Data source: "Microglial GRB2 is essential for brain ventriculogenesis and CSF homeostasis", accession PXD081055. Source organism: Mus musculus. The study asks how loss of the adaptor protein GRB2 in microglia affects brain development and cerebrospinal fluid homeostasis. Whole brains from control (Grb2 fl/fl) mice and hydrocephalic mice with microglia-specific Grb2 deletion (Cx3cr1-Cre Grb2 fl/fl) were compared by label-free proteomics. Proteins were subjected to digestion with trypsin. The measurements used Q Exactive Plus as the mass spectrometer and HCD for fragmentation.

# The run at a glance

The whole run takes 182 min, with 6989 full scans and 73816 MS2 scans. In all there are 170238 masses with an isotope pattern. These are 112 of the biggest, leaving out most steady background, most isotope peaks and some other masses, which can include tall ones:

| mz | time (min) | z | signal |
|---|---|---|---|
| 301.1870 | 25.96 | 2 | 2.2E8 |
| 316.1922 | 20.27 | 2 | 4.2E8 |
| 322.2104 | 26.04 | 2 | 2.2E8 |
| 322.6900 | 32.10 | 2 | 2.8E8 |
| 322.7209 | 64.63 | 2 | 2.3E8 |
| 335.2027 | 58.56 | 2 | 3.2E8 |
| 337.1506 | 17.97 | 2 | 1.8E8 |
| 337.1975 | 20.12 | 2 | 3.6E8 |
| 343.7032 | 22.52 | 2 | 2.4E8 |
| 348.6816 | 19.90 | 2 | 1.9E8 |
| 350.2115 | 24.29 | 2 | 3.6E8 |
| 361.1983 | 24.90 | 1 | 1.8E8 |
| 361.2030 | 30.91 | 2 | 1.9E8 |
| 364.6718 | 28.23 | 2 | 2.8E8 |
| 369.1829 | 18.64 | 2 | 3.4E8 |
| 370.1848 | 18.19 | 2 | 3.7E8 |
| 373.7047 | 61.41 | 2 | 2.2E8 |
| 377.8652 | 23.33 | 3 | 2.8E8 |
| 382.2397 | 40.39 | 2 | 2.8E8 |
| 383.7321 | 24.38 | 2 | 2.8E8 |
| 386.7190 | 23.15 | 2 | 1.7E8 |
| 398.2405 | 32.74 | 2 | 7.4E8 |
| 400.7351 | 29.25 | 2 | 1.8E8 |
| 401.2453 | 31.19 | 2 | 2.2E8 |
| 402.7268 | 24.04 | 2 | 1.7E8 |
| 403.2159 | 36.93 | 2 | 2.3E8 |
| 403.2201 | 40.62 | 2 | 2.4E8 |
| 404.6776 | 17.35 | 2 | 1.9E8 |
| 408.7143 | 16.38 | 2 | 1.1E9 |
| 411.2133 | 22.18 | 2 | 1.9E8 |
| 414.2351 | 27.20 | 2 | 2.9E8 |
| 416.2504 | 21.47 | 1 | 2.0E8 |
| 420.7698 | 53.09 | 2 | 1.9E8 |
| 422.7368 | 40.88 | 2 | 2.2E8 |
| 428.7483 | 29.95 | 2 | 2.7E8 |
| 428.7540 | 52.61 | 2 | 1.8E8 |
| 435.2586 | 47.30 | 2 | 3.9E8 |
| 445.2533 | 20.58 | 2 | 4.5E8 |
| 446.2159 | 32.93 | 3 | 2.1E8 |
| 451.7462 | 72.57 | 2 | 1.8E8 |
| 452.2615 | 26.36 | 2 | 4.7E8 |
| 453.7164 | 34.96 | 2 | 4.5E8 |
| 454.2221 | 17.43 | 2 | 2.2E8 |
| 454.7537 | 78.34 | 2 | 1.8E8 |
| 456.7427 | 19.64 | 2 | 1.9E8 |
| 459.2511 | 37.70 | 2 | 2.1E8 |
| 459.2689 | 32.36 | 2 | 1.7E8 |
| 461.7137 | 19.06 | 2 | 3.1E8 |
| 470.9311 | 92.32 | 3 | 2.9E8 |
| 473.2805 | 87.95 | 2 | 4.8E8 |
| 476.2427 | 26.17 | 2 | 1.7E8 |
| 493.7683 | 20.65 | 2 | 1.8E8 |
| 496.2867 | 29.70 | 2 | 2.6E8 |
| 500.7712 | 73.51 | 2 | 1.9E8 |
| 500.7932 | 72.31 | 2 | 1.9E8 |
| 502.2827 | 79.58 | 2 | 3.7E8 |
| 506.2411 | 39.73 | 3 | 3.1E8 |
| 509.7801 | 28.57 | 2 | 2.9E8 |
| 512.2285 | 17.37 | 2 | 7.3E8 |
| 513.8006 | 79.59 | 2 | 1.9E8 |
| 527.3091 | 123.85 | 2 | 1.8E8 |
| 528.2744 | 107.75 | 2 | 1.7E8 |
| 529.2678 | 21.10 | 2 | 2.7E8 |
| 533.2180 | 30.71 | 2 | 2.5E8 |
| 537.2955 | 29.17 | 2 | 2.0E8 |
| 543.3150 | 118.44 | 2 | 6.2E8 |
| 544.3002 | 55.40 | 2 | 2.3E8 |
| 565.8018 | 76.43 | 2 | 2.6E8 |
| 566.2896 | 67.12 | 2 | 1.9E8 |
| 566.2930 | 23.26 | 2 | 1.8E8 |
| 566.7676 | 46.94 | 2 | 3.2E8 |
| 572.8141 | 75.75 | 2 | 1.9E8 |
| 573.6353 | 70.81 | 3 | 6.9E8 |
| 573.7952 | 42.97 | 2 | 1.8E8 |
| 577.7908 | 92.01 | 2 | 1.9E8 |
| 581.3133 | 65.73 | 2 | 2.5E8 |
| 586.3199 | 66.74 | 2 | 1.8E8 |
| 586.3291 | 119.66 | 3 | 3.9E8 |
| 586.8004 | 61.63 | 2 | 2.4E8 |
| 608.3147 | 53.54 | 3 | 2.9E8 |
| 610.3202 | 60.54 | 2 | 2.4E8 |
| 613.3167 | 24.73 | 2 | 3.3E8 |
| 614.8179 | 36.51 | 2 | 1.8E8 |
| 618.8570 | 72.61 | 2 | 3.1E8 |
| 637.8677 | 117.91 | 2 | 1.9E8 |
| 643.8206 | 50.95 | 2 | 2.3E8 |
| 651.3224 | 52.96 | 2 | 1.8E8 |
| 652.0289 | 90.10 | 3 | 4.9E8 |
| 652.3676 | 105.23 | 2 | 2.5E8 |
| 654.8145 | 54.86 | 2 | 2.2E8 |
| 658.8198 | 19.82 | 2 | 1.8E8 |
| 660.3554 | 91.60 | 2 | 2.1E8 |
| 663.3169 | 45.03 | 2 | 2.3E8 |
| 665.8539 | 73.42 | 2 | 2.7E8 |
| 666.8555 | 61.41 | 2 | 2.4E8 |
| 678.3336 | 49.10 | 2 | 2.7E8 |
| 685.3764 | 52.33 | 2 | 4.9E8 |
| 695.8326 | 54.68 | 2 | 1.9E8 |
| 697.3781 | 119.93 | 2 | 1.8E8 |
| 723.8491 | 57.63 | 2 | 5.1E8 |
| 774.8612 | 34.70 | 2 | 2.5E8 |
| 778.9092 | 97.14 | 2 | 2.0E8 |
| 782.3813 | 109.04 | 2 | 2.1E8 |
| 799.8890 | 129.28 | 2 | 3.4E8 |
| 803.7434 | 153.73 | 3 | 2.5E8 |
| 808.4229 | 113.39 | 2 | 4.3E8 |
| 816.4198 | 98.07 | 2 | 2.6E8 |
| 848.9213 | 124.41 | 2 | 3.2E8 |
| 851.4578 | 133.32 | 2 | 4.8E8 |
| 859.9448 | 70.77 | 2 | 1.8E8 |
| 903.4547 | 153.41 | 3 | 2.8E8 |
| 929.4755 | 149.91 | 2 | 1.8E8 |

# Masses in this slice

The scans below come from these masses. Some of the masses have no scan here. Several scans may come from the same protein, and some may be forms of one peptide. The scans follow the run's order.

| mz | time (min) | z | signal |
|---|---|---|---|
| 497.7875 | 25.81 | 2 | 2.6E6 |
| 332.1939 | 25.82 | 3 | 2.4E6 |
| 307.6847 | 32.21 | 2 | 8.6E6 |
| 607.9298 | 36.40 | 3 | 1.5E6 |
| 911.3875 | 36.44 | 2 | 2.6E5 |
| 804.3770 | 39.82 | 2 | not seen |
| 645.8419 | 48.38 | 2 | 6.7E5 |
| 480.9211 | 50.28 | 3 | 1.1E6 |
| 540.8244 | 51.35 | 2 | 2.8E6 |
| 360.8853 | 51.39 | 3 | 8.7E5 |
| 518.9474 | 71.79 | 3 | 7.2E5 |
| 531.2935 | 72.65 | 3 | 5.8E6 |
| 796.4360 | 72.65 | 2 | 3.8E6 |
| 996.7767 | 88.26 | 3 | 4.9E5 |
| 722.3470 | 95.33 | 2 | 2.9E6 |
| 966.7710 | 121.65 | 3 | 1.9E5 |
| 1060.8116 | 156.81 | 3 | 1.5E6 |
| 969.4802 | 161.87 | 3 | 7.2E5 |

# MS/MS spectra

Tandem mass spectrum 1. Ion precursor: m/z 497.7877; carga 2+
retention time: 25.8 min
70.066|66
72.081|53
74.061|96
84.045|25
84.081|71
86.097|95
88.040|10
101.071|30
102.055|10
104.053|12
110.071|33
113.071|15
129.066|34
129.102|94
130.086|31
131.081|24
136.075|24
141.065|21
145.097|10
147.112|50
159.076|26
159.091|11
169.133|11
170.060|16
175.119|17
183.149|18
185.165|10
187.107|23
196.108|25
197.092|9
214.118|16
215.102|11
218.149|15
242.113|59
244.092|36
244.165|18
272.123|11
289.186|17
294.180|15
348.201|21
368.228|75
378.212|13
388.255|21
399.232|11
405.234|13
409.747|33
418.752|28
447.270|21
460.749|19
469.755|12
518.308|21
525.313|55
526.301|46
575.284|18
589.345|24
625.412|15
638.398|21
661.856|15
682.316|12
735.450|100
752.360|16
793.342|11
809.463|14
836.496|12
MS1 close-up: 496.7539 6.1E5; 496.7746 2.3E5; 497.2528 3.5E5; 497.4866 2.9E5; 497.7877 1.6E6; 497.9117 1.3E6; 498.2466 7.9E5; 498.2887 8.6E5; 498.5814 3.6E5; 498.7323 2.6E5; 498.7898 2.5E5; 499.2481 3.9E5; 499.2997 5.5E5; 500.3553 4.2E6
Potential peptides:
1. GTTPLHVAAK, confident
Explained peaks:
70.066|66 (P immonium)
72.081|53 (V immonium)
74.061|96 (T immonium)
84.045|25 (?)
84.081|71 (K-17 immonium)
86.097|95 (L/I immonium)
88.040|10 (?)
101.071|30 (?)
102.055|10 (?)
104.053|12 (?)
110.071|33 (H immonium)
113.071|15 (?)
129.066|34 (?)
129.102|94 (y1-18)
130.086|31 (y1-17)
131.081|24 (a2)
136.075|24 (?)
141.065|21 (b2-18)
145.097|10 (?)
147.112|50 (y1)
159.076|26 (b2)
159.091|11 (?)
169.133|11 (?)
170.060|16 (?)
175.119|17 (?)
183.149|18 (?)
185.165|10 (?)
187.107|23 (?)
196.108|25 (?)
197.092|9 (?)
214.118|16 (?)
215.102|11 (?)
218.149|15 (y2)
242.113|59 (b3-18)
244.092|36 (?)
244.165|18 (?)
272.123|11 (?)
289.186|17 (y3)
294.180|15 (?)
348.201|21 (internal PLH)
368.228|75 (y7^2)
378.212|13 (?)
388.255|21 (y4)
399.232|11 (?)
405.234|13 (?)
409.747|33 (y8-18^2)
418.752|28 (y8^2)
447.270|21 (internal PLHV)
460.749|19 (?)
469.755|12 (?)
518.308|21 (internal PLHVA)
525.313|55 (y5)
526.301|46 (?)
575.284|18 (?)
589.345|24 (internal PLHVAA)
625.412|15 (?)
638.398|21 (y6)
661.856|15 (?)
682.316|12 (?)
735.450|100 (y7)
752.360|16 (?)
793.342|11 (?)
809.463|14 (?)
836.496|12 (y8)

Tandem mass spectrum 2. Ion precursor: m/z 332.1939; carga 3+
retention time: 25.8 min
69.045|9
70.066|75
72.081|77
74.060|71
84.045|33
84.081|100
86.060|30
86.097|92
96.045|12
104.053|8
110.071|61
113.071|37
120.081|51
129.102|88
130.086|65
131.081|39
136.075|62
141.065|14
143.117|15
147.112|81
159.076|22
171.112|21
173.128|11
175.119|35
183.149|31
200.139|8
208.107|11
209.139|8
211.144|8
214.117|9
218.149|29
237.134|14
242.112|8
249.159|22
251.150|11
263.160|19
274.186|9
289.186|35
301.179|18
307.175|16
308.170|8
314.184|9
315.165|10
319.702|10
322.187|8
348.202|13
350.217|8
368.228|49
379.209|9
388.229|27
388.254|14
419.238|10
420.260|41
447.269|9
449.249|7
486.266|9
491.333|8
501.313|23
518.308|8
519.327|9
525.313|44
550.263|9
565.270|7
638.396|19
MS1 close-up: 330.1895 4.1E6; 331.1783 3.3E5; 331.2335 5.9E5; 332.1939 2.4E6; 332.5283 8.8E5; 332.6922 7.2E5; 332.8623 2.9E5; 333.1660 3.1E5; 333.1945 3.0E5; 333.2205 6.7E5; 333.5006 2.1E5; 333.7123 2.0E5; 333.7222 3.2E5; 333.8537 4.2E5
Same neutral mass as scan 1, at another charge and at about the same time. Shared peaks include scan 1's b2, y1, y2, y3, y4, y5, y6 and y7^2.
Potential peptides:
1. GTTPLHVAAK, confident
Explained peaks:
69.045|9 (?)
70.066|75 (P immonium)
72.081|77 (V immonium)
74.060|71 (y1^2)
84.045|33 (?)
84.081|100 (K-17 immonium)
86.060|30 (?)
86.097|92 (L/I immonium)
96.045|12 (?)
104.053|8 (?)
110.071|61 (H immonium)
113.071|37 (?)
120.081|51 (?)
129.102|88 (y1-18)
130.086|65 (y1-17)
131.081|39 (a2)
136.075|62 (?)
141.065|14 (b2-18)
143.117|15 (internal VA-28)
147.112|81 (y1)
159.076|22 (b2)
171.112|21 (internal VA)
173.128|11 (?)
175.119|35 (?)
183.149|31 (internal PL-28)
200.139|8 (y2-18)
208.107|11 (?)
209.139|8 (internal HV-28)
211.144|8 (internal PL)
214.117|9 (?)
218.149|29 (y2)
237.134|14 (internal HV)
242.112|8 (b3-18)
249.159|22 (?)
251.150|11 (internal LH)
263.160|19 (y5^2)
274.186|9 (?)
289.186|35 (y3)
301.179|18 (?)
307.175|16 (?)
308.170|8 (internal HVA)
314.184|9 (?)
315.165|10 (?)
319.702|10 (y6^2)
322.187|8 (?)
348.202|13 (internal PLH)
350.217|8 (internal LHV)
368.228|49 (y7^2)
379.209|9 (internal HVAA)
388.229|27 (?)
388.254|14 (y4)
419.238|10 (?)
420.260|41 (?)
447.269|9 (internal PLHV)
449.249|7 (internal TPLH)
486.266|9 (?)
491.333|8 (?)
501.313|23 (?)
518.308|8 (internal PLHVA)
519.327|9 (?)
525.313|44 (y5)
550.263|9 (?)
565.270|7 (?)
638.396|19 (y6)

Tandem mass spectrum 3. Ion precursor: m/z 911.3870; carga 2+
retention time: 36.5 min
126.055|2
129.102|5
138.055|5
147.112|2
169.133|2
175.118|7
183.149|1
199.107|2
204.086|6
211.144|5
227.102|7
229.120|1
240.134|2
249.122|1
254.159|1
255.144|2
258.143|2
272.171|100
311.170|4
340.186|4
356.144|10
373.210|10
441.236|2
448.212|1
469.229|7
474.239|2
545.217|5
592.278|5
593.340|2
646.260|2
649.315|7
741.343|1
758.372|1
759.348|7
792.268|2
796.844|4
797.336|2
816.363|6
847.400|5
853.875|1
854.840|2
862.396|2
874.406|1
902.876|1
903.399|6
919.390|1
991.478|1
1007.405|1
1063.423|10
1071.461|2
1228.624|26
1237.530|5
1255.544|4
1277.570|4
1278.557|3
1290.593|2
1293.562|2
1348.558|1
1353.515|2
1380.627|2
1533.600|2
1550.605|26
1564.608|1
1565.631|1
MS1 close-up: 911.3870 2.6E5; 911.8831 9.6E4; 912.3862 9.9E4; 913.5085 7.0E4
Potential peptides:
1. KEDGDTIC(+57.02)SGPGMSDPR, confident
Explained peaks:
126.055|2 (?)
129.102|5 (?)
138.055|5 (?)
147.112|2 (?)
169.133|2 (?)
175.118|7 (y1)
183.149|1 (?)
199.107|2 (?)
204.086|6 (?)
211.144|5 (?)
227.102|7 (?)
229.120|1 (?)
240.134|2 (b2-18)
249.122|1 (?)
254.159|1 (y2-18)
255.144|2 (y2-17)
258.143|2 (b2)
272.171|100 (y2)
311.170|4 (?)
340.186|4 (?)
356.144|10 (b3-17)
373.210|10 (?)
441.236|2 (?)
448.212|1 (?)
469.229|7 (?)
474.239|2 (y4)
545.217|5 (b5)
592.278|5 (?)
593.340|2 (?)
646.260|2 (b6)
649.315|7 (?)
741.343|1 (b7-18)
758.372|1 (?)
759.348|7 (b7)
792.268|2 (?)
796.844|4 (?)
797.336|2 (?)
816.363|6 (y8)
847.400|5 (?)
853.875|1 (?)
854.840|2 (?)
862.396|2 (?)
874.406|1 (?)
902.876|1 (parent-17^2)
903.399|6 (y9)
919.390|1 (b8)
991.478|1 (?)
1007.405|1 (?)
1063.423|10 (b10)
1071.461|2 (?)
1228.624|26 (?)
1237.530|5 (?)
1255.544|4 (?)
1277.570|4 (y12)
1278.557|3 (?)
1290.593|2 (?)
1293.562|2 (?)
1348.558|1 (b13)
1353.515|2 (?)
1380.627|2 (?)
1533.600|2 (b15-17)
1550.605|26 (b15)
1564.608|1 (y15)
1565.631|1 (?)

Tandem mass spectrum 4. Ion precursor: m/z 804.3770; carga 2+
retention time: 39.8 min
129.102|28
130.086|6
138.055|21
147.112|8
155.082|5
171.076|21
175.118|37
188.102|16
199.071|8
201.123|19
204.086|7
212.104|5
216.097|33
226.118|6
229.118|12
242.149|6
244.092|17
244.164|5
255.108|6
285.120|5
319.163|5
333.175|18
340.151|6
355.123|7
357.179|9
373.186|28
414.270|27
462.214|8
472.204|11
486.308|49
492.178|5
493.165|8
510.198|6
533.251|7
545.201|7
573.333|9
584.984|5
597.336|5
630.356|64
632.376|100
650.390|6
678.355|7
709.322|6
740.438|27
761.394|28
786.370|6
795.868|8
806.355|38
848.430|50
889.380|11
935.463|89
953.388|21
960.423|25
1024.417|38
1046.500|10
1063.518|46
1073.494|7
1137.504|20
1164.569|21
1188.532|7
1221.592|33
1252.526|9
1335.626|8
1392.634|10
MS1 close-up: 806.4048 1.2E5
Potential peptides:
1. NTGNGTQSSMGSPLTR, confident
Explained peaks:
129.102|28 (?)
130.086|6 (?)
138.055|21 (?)
147.112|8 (?)
155.082|5 (?)
171.076|21 (?)
175.118|37 (y1)
188.102|16 (a2)
199.071|8 (b2-17)
201.123|19 (?)
204.086|7 (?)
212.104|5 (?)
216.097|33 (b2)
226.118|6 (?)
229.118|12 (?)
242.149|6 (?)
244.092|17 (?)
244.164|5 (?)
255.108|6 (b3-18)
285.120|5 (?)
319.163|5 (?)
333.175|18 (?)
340.151|6 (?)
355.123|7 (?)
357.179|9 (?)
373.186|28 (?)
414.270|27 (?)
462.214|8 (?)
472.204|11 (?)
486.308|49 (y4)
492.178|5 (?)
493.165|8 (?)
510.198|6 (?)
533.251|7 (?)
545.201|7 (?)
573.333|9 (y5)
584.984|5 (?)
597.336|5 (?)
630.356|64 (y6)
632.376|100 (?)
650.390|6 (?)
678.355|7 (?)
709.322|6 (?)
740.438|27 (?)
761.394|28 (y7)
786.370|6 (?)
795.868|8 (parent-17^2)
806.355|38 (?)
848.430|50 (y8)
889.380|11 (?)
935.463|89 (y9)
953.388|21 (?)
960.423|25 (?)
1024.417|38 (?)
1046.500|10 (y10-17)
1063.518|46 (y10)
1073.494|7 (?)
1137.504|20 (?)
1164.569|21 (y11)
1188.532|7 (?)
1221.592|33 (y12)
1252.526|9 (?)
1335.626|8 (y13)
1392.634|10 (y14)

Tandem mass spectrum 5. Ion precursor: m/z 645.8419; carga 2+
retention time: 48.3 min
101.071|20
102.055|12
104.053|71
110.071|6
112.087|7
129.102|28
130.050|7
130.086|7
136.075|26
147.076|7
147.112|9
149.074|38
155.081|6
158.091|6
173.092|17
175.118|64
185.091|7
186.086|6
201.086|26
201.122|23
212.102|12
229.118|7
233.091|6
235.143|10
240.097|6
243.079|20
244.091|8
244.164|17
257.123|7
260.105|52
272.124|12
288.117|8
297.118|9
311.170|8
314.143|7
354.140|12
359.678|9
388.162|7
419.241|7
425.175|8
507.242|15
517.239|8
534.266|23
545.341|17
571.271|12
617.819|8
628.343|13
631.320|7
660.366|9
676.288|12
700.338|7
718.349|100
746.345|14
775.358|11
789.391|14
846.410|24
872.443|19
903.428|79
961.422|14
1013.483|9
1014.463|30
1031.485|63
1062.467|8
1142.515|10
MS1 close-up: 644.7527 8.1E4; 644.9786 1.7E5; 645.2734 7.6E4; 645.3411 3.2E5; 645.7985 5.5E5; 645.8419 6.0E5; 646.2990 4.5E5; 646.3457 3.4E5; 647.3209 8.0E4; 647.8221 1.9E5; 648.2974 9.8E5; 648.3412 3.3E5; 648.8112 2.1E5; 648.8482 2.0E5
Potential peptides:
1. YVRPDDVSLAR, fairly confident
Explained peaks:
101.071|20 (?)
102.055|12 (?)
104.053|71 (?)
110.071|6 (?)
112.087|7 (R-17 immonium)
129.102|28 (?)
130.050|7 (?)
130.086|7 (?)
136.075|26 (Y immonium)
147.076|7 (?)
147.112|9 (?)
149.074|38 (?)
155.081|6 (?)
158.091|6 (y1-17)
173.092|17 (?)
175.118|64 (y1)
185.091|7 (?)
186.086|6 (?)
201.086|26 (?)
201.122|23 (?)
212.102|12 (?)
229.118|7 (?)
233.091|6 (?)
235.143|10 (a2)
240.097|6 (?)
243.079|20 (?)
244.091|8 (?)
244.164|17 (?)
257.123|7 (?)
260.105|52 (?)
272.124|12 (?)
288.117|8 (?)
297.118|9 (?)
311.170|8 (?)
314.143|7 (?)
354.140|12 (?)
359.678|9 (?)
388.162|7 (?)
419.241|7 (b3)
425.175|8 (?)
507.242|15 (?)
517.239|8 (?)
534.266|23 (?)
545.341|17 (y5)
571.271|12 (?)
617.819|8 (?)
628.343|13 (?)
631.320|7 (b5)
660.366|9 (y6)
676.288|12 (?)
700.338|7 (?)
718.349|100 (a6)
746.345|14 (b6)
775.358|11 (?)
789.391|14 (?)
846.410|24 (?)
872.443|19 (y8)
903.428|79 (?)
961.422|14 (?)
1013.483|9 (?)
1014.463|30 (?)
1031.485|63 (?)
1062.467|8 (?)
1142.515|10 (?)

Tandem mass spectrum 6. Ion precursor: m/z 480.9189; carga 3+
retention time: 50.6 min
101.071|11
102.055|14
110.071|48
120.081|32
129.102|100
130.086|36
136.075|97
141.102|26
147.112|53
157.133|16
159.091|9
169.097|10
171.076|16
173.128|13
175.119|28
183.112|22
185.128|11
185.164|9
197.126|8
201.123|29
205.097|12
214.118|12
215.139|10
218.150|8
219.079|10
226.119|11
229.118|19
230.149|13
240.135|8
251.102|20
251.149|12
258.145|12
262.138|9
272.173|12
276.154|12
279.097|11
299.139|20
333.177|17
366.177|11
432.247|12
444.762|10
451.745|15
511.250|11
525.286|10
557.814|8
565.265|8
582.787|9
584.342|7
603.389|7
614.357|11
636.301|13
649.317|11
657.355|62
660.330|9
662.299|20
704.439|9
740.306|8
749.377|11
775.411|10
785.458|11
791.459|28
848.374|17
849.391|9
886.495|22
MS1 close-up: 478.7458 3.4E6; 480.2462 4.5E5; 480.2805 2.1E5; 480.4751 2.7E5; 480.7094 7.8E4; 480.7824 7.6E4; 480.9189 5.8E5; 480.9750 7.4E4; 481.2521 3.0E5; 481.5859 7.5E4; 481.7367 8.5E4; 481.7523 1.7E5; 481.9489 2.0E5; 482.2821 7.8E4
Potential peptides:
1. LDYYTKPQGLDK, confident
Explained peaks:
101.071|11 (Q immonium)
102.055|14 (?)
110.071|48 (?)
120.081|32 (?)
129.102|100 (y1-18)
130.086|36 (y1-17)
136.075|97 (Y immonium)
141.102|26 (?)
147.112|53 (y1)
157.133|16 (?)
159.091|9 (?)
169.097|10 (?)
171.076|16 (?)
173.128|13 (?)
175.119|28 (?)
183.112|22 (?)
185.128|11 (?)
185.164|9 (?)
197.126|8 (?)
201.123|29 (a2)
205.097|12 (?)
214.118|12 (?)
215.139|10 (?)
218.150|8 (?)
219.079|10 (?)
226.119|11 (?)
229.118|19 (b2)
230.149|13 (?)
240.135|8 (?)
251.102|20 (?)
251.149|12 (?)
258.145|12 (?)
262.138|9 (y2)
272.173|12 (?)
276.154|12 (?)
279.097|11 (?)
299.139|20 (?)
333.177|17 (?)
366.177|11 (?)
432.247|12 (y4)
444.762|10 (?)
451.745|15 (?)
511.250|11 (internal PQGLD)
525.286|10 (y9^2)
557.814|8 (?)
565.265|8 (?)
582.787|9 (?)
584.342|7 (?)
603.389|7 (?)
614.357|11 (?)
636.301|13 (?)
649.317|11 (?)
657.355|62 (y6)
660.330|9 (?)
662.299|20 (?)
704.439|9 (?)
740.306|8 (?)
749.377|11 (?)
775.411|10 (?)
785.458|11 (y7)
791.459|28 (?)
848.374|17 (?)
849.391|9 (?)
886.495|22 (y8)

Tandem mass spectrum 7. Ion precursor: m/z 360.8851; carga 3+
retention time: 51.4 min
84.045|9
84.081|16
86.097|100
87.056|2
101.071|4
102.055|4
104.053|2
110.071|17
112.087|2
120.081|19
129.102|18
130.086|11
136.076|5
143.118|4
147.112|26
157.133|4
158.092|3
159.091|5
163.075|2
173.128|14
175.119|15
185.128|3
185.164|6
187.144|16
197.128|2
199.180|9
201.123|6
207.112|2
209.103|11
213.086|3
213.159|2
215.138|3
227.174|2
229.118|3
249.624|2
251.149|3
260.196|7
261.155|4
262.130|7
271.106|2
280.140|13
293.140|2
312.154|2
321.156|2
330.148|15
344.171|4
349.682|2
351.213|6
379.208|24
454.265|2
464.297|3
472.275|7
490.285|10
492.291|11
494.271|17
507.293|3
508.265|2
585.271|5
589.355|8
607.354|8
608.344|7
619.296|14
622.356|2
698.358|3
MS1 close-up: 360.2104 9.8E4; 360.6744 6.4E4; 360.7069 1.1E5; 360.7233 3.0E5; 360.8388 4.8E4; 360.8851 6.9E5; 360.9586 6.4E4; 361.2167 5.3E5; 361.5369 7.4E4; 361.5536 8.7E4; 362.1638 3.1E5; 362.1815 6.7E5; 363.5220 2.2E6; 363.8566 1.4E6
Potential peptides:
1. HAAVLVETIK, confident
Explained peaks:
84.045|9 (E-18 immonium)
84.081|16 (K-17 immonium)
86.097|100 (L/I immonium)
87.056|2 (?)
101.071|4 (?)
102.055|4 (E immonium)
104.053|2 (?)
110.071|17 (H immonium)
112.087|2 (?)
120.081|19 (?)
129.102|18 (y1-18)
130.086|11 (y1-17)
136.076|5 (?)
143.118|4 (?)
147.112|26 (y1)
157.133|4 (?)
158.092|3 (?)
159.091|5 (?)
163.075|2 (?)
173.128|14 (?)
175.119|15 (?)
185.128|3 (?)
185.164|6 (internal VL-28)
187.144|16 (internal TI-28)
197.128|2 (internal TI-18)
199.180|9 (?)
201.123|6 (internal VE-28)
207.112|2 (?)
209.103|11 (b2)
213.086|3 (?)
213.159|2 (internal VL)
215.138|3 (internal TI)
227.174|2 (?)
229.118|3 (internal VE)
249.624|2 (?)
251.149|3 (?)
260.196|7 (y2)
261.155|4 (?)
262.130|7 (b3-18)
271.106|2 (?)
280.140|13 (b3)
293.140|2 (?)
312.154|2 (?)
321.156|2 (?)
330.148|15 (?)
344.171|4 (?)
349.682|2 (?)
351.213|6 (a4)
379.208|24 (b4)
454.265|2 (?)
464.297|3 (a5)
472.275|7 (y4-18)
490.285|10 (y4)
492.291|11 (b5)
494.271|17 (?)
507.293|3 (?)
508.265|2 (?)
585.271|5 (?)
589.355|8 (y5)
607.354|8 (?)
608.344|7 (?)
619.296|14 (?)
622.356|2 (?)
698.358|3 (?)

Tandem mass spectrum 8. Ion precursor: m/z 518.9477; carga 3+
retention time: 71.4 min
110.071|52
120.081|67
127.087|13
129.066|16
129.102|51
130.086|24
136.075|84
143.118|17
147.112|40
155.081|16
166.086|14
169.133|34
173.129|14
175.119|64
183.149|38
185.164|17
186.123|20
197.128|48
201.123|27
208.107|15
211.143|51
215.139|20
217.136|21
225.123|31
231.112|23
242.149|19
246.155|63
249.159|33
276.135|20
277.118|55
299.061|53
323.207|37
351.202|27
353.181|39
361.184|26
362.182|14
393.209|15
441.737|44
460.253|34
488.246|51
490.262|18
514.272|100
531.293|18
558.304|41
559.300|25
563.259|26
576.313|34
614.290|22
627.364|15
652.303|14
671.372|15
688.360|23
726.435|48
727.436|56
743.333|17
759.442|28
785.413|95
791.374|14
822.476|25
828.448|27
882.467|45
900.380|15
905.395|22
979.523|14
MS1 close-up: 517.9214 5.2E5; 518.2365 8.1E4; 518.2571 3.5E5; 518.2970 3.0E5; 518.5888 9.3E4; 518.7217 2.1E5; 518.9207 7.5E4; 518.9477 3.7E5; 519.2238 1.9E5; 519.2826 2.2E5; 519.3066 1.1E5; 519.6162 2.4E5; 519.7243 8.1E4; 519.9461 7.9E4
Potential peptides:
1. QPPGPVPPPSLPSER, fairly confident
Explained peaks:
110.071|52 (?)
120.081|67 (?)
127.087|13 (?)
129.066|16 (?)
129.102|51 (?)
130.086|24 (?)
136.075|84 (?)
143.118|17 (?)
147.112|40 (?)
155.081|16 (?)
166.086|14 (?)
169.133|34 (?)
173.129|14 (?)
175.119|64 (y1)
183.149|38 (?)
185.164|17 (?)
186.123|20 (?)
197.128|48 (?)
201.123|27 (?)
208.107|15 (b2-18)
211.143|51 (?)
215.139|20 (?)
217.136|21 (?)
225.123|31 (?)
231.112|23 (?)
242.149|19 (?)
246.155|63 (?)
249.159|33 (?)
276.135|20 (?)
277.118|55 (?)
299.061|53 (?)
323.207|37 (?)
351.202|27 (internal PGPV)
353.181|39 (?)
361.184|26 (?)
362.182|14 (b4-18)
393.209|15 (y7^2)
441.737|44 (y8^2)
460.253|34 (?)
488.246|51 (y4)
490.262|18 (y9^2)
514.272|100 (?)
531.293|18 (?)
558.304|41 (b6-18)
559.300|25 (?)
563.259|26 (?)
576.313|34 (b6)
614.290|22 (?)
627.364|15 (?)
652.303|14 (?)
671.372|15 (?)
688.360|23 (y6)
726.435|48 (?)
727.436|56 (?)
743.333|17 (?)
759.442|28 (?)
785.413|95 (y7)
791.374|14 (?)
822.476|25 (?)
828.448|27 (?)
882.467|45 (y8)
900.380|15 (?)
905.395|22 (?)
979.523|14 (y9)

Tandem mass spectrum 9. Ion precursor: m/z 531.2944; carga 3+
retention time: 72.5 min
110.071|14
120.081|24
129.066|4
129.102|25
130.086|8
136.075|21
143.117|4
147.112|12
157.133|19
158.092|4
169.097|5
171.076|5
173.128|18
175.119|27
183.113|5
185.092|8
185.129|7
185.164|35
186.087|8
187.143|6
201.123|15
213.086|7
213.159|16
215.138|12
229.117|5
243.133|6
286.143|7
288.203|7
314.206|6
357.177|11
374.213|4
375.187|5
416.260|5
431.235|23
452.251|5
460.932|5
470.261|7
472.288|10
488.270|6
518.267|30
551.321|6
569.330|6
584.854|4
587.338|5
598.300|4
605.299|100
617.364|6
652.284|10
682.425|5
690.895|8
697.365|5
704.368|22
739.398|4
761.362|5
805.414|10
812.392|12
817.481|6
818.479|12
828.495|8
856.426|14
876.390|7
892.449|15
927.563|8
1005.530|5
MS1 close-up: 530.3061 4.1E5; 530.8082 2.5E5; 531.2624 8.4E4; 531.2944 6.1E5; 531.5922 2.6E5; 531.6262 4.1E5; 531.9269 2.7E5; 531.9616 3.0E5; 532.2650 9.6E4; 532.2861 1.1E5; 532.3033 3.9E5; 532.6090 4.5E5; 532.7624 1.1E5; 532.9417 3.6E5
Potential peptides:
1. VLTTTALSTVSSGAQR, confident
Explained peaks:
110.071|14 (?)
120.081|24 (?)
129.066|4 (internal GA)
129.102|25 (?)
130.086|8 (?)
136.075|21 (?)
143.117|4 (?)
147.112|12 (?)
157.133|19 (internal AL-28)
158.092|4 (y1-17)
169.097|5 (?)
171.076|5 (?)
173.128|18 (internal LS-28)
175.119|27 (y1)
183.113|5 (internal LS-18)
185.092|8 (?)
185.129|7 (internal AL)
185.164|35 (a2)
186.087|8 (?)
187.143|6 (internal LT-28)
201.123|15 (internal LS)
213.086|7 (?)
213.159|16 (b2)
215.138|12 (internal LT)
229.117|5 (?)
243.133|6 (?)
286.143|7 (?)
288.203|7 (?)
314.206|6 (b3)
357.177|11 (?)
374.213|4 (y3)
375.187|5 (internal TTTA)
416.260|5 (?)
431.235|23 (y4)
452.251|5 (?)
460.932|5 (?)
470.261|7 (?)
472.288|10 (?)
488.270|6 (?)
518.267|30 (y5)
551.321|6 (?)
569.330|6 (b6-18)
584.854|4 (?)
587.338|5 (b6)
598.300|4 (?)
605.299|100 (y6)
617.364|6 (?)
652.284|10 (?)
682.425|5 (?)
690.895|8 (?)
697.365|5 (?)
704.368|22 (y7)
739.398|4 (?)
761.362|5 (?)
805.414|10 (y8)
812.392|12 (?)
817.481|6 (?)
818.479|12 (?)
828.495|8 (?)
856.426|14 (?)
876.390|7 (?)
892.449|15 (y9)
927.563|8 (?)
1005.530|5 (y10)

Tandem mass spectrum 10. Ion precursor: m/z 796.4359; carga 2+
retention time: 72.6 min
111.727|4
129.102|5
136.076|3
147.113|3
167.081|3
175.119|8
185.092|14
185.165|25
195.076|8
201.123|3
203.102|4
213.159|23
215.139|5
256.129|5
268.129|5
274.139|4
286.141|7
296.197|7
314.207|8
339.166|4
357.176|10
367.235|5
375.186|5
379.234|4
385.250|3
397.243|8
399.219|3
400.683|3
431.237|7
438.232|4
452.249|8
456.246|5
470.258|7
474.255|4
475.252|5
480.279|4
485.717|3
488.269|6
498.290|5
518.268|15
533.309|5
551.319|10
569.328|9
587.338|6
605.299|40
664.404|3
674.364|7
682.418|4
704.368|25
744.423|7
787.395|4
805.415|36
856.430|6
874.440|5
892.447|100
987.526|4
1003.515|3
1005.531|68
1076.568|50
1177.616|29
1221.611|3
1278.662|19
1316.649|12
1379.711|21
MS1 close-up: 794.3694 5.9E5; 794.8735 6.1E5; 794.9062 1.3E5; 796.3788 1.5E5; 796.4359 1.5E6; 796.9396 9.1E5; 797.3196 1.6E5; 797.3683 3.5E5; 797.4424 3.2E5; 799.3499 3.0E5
The same neutral mass as scan 9, in a different charge state and at about the same time. Shared peaks include that scan's y1, y4, y5, y6, y7, y8, y9 and y10.
Potential peptides:
1. VLTTTALSTVSSGAQR, confident
Explained peaks:
111.727|4 (?)
129.102|5 (?)
136.076|3 (?)
147.113|3 (?)
167.081|3 (?)
175.119|8 (y1)
185.092|14 (internal TT-18)
185.165|25 (a2)
195.076|8 (?)
201.123|3 (internal LS)
203.102|4 (internal TT)
213.159|23 (b2)
215.139|5 (internal LT)
256.129|5 (internal TTA-18)
268.129|5 (?)
274.139|4 (internal TTA)
286.141|7 (?)
296.197|7 (b3-18)
314.207|8 (b3)
339.166|4 (?)
357.176|10 (?)
367.235|5 (?)
375.186|5 (internal TTTA)
379.234|4 (?)
385.250|3 (?)
397.243|8 (b4-18)
399.219|3 (?)
400.683|3 (?)
431.237|7 (y4)
438.232|4 (?)
452.249|8 (?)
456.246|5 (?)
470.258|7 (?)
474.255|4 (?)
475.252|5 (?)
480.279|4 (?)
485.717|3 (?)
488.269|6 (?)
498.290|5 (b5-18)
518.268|15 (y5)
533.309|5 (?)
551.319|10 (?)
569.328|9 (b6-18)
587.338|6 (b6)
605.299|40 (y6)
664.404|3 (?)
674.364|7 (?)
682.418|4 (b7-18)
704.368|25 (y7)
744.423|7 (?)
787.395|4 (?)
805.415|36 (y8)
856.430|6 (?)
874.440|5 (y9-18)
892.447|100 (y9)
987.526|4 (y10-18)
1003.515|3 (?)
1005.531|68 (y10)
1076.568|50 (y11)
1177.616|29 (y12)
1221.611|3 (?)
1278.662|19 (y13)
1316.649|12 (?)
1379.711|21 (y14)

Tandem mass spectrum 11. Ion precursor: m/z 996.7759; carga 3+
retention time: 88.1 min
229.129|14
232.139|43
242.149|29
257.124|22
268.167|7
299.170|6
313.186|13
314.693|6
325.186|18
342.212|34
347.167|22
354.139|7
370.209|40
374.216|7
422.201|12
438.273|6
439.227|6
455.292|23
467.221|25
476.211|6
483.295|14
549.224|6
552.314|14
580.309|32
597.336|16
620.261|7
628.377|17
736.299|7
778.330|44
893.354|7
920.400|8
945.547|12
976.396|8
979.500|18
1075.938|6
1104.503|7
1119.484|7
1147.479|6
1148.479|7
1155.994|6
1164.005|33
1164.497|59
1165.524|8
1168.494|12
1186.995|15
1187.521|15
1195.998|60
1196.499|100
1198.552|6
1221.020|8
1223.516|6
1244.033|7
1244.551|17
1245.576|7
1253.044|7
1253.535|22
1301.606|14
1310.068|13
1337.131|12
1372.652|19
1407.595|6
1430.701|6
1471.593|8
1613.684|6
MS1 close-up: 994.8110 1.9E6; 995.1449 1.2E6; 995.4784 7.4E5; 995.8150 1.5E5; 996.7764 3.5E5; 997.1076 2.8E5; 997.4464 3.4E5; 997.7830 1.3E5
Potential peptides:
1. LGAGALNPGSYASLEDTSDKM(+15.99)DGTASDDGR picked at isotope +1, fairly confident
Explained peaks:
229.129|14 (?)
232.139|43 (y2)
242.149|29 (b3)
257.124|22 (internal GAGA)
268.167|7 (?)
299.170|6 (b4)
313.186|13 (internal AGAL)
314.693|6 (?)
325.186|18 (internal LNP)
342.212|34 (a5)
347.167|22 (y3)
354.139|7 (?)
370.209|40 (b5)
374.216|7 (?)
422.201|12 (?)
438.273|6 (?)
439.227|6 (?)
455.292|23 (?)
467.221|25 (?)
476.211|6 (internal PGSYA)
483.295|14 (b6)
549.224|6 (y5)
552.314|14 (?)
580.309|32 (b7-17)
597.336|16 (b7)
620.261|7 (y6)
628.377|17 (?)
736.299|7 (y14^2)
778.330|44 (y8)
893.354|7 (y9)
920.400|8 (?)
945.547|12 (?)
976.396|8 (y10-64)
979.500|18 (?)
1075.938|6 (?)
1104.503|7 (?)
1119.484|7 (?)
1147.479|6 (y22^2)
1148.479|7 (?)
1155.994|6 (?)
1164.005|33 (?)
1164.497|59 (?)
1165.524|8 (?)
1168.494|12 (y11)
1186.995|15 (y23-18^2)
1187.521|15 (?)
1195.998|60 (y23^2)
1196.499|100 (y23^2 isotope)
1198.552|6 (?)
1221.020|8 (?)
1223.516|6 (?)
1244.033|7 (?)
1244.551|17 (?)
1245.576|7 (?)
1253.044|7 (?)
1253.535|22 (?)
1301.606|14 (?)
1310.068|13 (?)
1337.131|12 (?)
1372.652|19 (?)
1407.595|6 (y14-64)
1430.701|6 (?)
1471.593|8 (y14)
1613.684|6 (?)

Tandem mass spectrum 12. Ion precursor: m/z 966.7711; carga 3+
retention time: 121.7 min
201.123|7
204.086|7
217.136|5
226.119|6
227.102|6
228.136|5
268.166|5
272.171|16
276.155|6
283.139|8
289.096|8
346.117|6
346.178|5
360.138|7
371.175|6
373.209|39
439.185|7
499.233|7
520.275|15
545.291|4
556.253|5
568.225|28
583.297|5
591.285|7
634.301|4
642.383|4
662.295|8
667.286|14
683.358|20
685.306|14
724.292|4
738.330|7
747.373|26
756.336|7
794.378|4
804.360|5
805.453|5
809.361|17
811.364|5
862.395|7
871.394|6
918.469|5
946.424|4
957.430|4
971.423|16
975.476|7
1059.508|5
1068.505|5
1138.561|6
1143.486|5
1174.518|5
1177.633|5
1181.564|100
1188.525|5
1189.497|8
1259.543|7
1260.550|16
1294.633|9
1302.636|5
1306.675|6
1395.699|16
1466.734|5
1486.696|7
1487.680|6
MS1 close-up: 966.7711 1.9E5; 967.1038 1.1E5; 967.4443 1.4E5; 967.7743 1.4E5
Potential peptides:
1. EPTEEVAGGSEGC(+57.02)QATLPIC(+57.02)QYFPEK picked at isotope +1, confident
Explained peaks:
201.123|7 (?)
204.086|7 (?)
217.136|5 (?)
226.119|6 (?)
227.102|6 (b2)
228.136|5 (internal VAG)
268.166|5 (?)
272.171|16 (?)
276.155|6 (y2)
283.139|8 (?)
289.096|8 (internal C(+57.02)Q)
346.117|6 (internal GC(+57.02)Q)
346.178|5 (?)
360.138|7 (internal TEE)
371.175|6 (internal PIC(+57.02))
373.209|39 (y3)
439.185|7 (b4-18)
499.233|7 (internal PIC(+57.02)Q)
520.275|15 (y4)
545.291|4 (?)
556.253|5 (?)
568.225|28 (b5-18)
583.297|5 (?)
591.285|7 (y9^2)
634.301|4 (?)
642.383|4 (?)
662.295|8 (internal PIC(+57.02)QY)
667.286|14 (b6-18)
683.358|20 (?)
685.306|14 (b6)
724.292|4 (?)
738.330|7 (b7-18)
747.373|26 (?)
756.336|7 (b7)
794.378|4 (y6-17)
804.360|5 (?)
805.453|5 (?)
809.361|17 (internal PIC(+57.02)QYF)
811.364|5 (?)
862.395|7 (?)
871.394|6 (?)
918.469|5 (?)
946.424|4 (?)
957.430|4 (b10)
971.423|16 (y7)
975.476|7 (?)
1059.508|5 (?)
1068.505|5 (?)
1138.561|6 (?)
1143.486|5 (b12)
1174.518|5 (?)
1177.633|5 (?)
1181.564|100 (y9)
1188.525|5 (?)
1189.497|8 (?)
1259.543|7 (?)
1260.550|16 (?)
1294.633|9 (y10)
1302.636|5 (?)
1306.675|6 (?)
1395.699|16 (y11)
1466.734|5 (y12)
1486.696|7 (?)
1487.680|6 (?)

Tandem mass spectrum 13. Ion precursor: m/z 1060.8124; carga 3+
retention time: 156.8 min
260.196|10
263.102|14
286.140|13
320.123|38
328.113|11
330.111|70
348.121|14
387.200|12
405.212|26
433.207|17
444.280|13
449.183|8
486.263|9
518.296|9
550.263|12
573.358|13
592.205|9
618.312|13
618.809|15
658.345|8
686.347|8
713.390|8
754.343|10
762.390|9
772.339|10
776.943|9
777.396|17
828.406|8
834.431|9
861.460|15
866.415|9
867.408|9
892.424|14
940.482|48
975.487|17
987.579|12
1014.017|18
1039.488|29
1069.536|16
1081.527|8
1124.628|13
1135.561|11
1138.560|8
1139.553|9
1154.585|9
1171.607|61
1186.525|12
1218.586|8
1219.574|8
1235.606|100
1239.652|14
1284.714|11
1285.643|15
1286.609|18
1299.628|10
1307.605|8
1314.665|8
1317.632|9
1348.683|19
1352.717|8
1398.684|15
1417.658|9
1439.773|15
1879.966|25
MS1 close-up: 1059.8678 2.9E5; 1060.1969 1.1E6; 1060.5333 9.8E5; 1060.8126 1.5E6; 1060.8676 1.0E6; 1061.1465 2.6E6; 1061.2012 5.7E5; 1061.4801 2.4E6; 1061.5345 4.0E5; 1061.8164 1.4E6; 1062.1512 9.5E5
Potential peptides:
1. EAM(+15.99)FDDDADQFPDDLSLDHSDLVAELLK, fairly confident
Explained peaks:
260.196|10 (y2)
263.102|14 (?)
286.140|13 (?)
320.123|38 (a3)
328.113|11 (internal PDD)
330.111|70 (b3-18)
348.121|14 (b3)
387.200|12 (?)
405.212|26 (?)
433.207|17 (?)
444.280|13 (?)
449.183|8 (?)
486.263|9 (?)
518.296|9 (?)
550.263|12 (?)
573.358|13 (y5)
592.205|9 (b5-18)
618.312|13 (?)
618.809|15 (?)
658.345|8 (?)
686.347|8 (?)
713.390|8 (?)
754.343|10 (?)
762.390|9 (?)
772.339|10 (?)
776.943|9 (?)
777.396|17 (?)
828.406|8 (?)
834.431|9 (?)
861.460|15 (?)
866.415|9 (?)
867.408|9 (?)
892.424|14 (?)
940.482|48 (y17^2)
975.487|17 (?)
987.579|12 (y9)
1014.017|18 (y18^2)
1039.488|29 (?)
1069.536|16 (y19-17^2)
1081.527|8 (?)
1124.628|13 (y10)
1135.561|11 (y20^2)
1138.560|8 (?)
1139.553|9 (?)
1154.585|9 (?)
1171.607|61 (?)
1186.525|12 (?)
1218.586|8 (?)
1219.574|8 (y22-18^2)
1235.606|100 (?)
1239.652|14 (y11)
1284.714|11 (?)
1285.643|15 (?)
1286.609|18 (?)
1299.628|10 (?)
1307.605|8 (?)
1314.665|8 (?)
1317.632|9 (?)
1348.683|19 (?)
1352.717|8 (?)
1398.684|15 (?)
1417.658|9 (?)
1439.773|15 (y13)
1879.966|25 (y17)

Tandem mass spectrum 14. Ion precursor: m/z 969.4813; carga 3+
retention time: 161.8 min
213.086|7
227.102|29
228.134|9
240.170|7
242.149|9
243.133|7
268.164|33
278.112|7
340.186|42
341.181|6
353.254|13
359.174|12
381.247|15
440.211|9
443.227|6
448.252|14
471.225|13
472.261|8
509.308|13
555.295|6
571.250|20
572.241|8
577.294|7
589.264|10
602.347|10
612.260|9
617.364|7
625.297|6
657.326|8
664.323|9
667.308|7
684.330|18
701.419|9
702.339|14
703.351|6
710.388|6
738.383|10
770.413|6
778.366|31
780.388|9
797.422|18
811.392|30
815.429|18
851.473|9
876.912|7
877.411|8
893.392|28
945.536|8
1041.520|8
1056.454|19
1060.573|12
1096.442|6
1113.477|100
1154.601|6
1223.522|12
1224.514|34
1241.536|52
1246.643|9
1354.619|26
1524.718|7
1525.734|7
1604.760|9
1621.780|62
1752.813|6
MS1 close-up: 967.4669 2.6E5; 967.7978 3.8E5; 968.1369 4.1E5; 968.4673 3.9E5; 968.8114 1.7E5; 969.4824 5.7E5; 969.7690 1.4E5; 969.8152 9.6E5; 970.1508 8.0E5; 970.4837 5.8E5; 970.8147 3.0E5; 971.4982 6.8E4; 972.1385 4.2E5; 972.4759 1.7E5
Potential peptides:
1. ETLNMLLPEIMPGLIQGYDNSESSVR, confident
Explained peaks:
213.086|7 (b2-18)
227.102|29 (internal PE)
228.134|9 (internal LN)
240.170|7 (?)
242.149|9 (internal IQ)
243.133|7 (internal EI)
268.164|33 (internal PGL)
278.112|7 (?)
340.186|42 (internal LPE)
341.181|6 (?)
353.254|13 (?)
359.174|12 (internal LNM)
381.247|15 (internal PGLI)
440.211|9 (b4-18)
443.227|6 (?)
448.252|14 (y4)
471.225|13 (internal PEIM)
472.261|8 (internal LNML)
509.308|13 (internal PGLIQ)
555.295|6 (?)
571.250|20 (b5-18)
572.241|8 (b5-17)
577.294|7 (y5)
589.264|10 (b5)
602.347|10 (?)
612.260|9 (y11-18^2)
617.364|7 (?)
625.297|6 (internal PEIMPG)
657.326|8 (?)
664.323|9 (y6)
667.308|7 (?)
684.330|18 (b6-18)
701.419|9 (?)
702.339|14 (?)
703.351|6 (?)
710.388|6 (?)
738.383|10 (?)
770.413|6 (?)
778.366|31 (y7)
780.388|9 (?)
797.422|18 (b7-18)
811.392|30 (y15^2)
815.429|18 (b7)
851.473|9 (?)
876.912|7 (y16^2)
877.411|8 (y16^2 isotope)
893.392|28 (y8)
945.536|8 (?)
1041.520|8 (b9)
1056.454|19 (y9)
1060.573|12 (?)
1096.442|6 (y10-17)
1113.477|100 (y10)
1154.601|6 (b10)
1223.522|12 (y11-18)
1224.514|34 (y11-17)
1241.536|52 (y11)
1246.643|9 (?)
1354.619|26 (y12)
1524.718|7 (y14)
1525.734|7 (y14 isotope)
1604.760|9 (y15-17)
1621.780|62 (y15)
1752.813|6 (y16)

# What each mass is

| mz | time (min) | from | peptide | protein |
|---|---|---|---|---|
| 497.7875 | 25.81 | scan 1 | GTTPLHVAAK | Git1 |
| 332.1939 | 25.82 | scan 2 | GTTPLHVAAK | Git1 |
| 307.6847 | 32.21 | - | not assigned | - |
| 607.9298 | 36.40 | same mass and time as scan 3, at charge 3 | KEDGDTIC(+57.02)SGPGMSDPR | Clasp2 |
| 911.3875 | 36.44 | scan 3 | KEDGDTIC(+57.02)SGPGMSDPR | Clasp2 |
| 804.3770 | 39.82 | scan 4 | NTGNGTQSSMGSPLTR | Clasp2 |
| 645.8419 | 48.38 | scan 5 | YVRPDDVSLAR | Ipo4 |
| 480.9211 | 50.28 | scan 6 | LDYYTKPQGLDK | Ankmy2 |
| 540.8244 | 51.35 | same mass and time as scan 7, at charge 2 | HAAVLVETIK | Clasp2 |
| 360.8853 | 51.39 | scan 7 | HAAVLVETIK | Clasp2 |
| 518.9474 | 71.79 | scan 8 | QPPGPVPPPSLPSER | Git1 |
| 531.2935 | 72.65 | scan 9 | VLTTTALSTVSSGAQR | Clasp2 |
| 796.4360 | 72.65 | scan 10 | VLTTTALSTVSSGAQR | Clasp2 |
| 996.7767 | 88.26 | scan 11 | LGAGALNPGSYASLEDTSDKM(+15.99)DGTASDDGR picked at isotope +1 | Clasp2 |
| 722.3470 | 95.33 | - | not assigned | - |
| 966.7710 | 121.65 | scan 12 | EPTEEVAGGSEGC(+57.02)QATLPIC(+57.02)QYFPEK picked at isotope +1 | Gucy1a1 |
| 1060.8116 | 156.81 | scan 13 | EAM(+15.99)FDDDADQFPDDLSLDHSDLVAELLK | Clasp2 |
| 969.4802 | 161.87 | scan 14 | ETLNMLLPEIMPGLIQGYDNSESSVR | Clasp2 |

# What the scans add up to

- Scans 1, 2 and 8: 2 peptides of ARF GTPase-activating protein GIT1 (Git1, Q68FF6). These scans cover residues 167-176 and 482-496 of its 770 residues.
- Scans 3, 4, 7, 9, 10, 11, 13 and 14: 7 peptides of CLIP-associating protein 2 (Clasp2, Q8BRT1). These scans cover residues 257-266, 401-430, 473-488, 873-888, 961-977, 1030-1057 and 1204-1229 of its 1286 residues.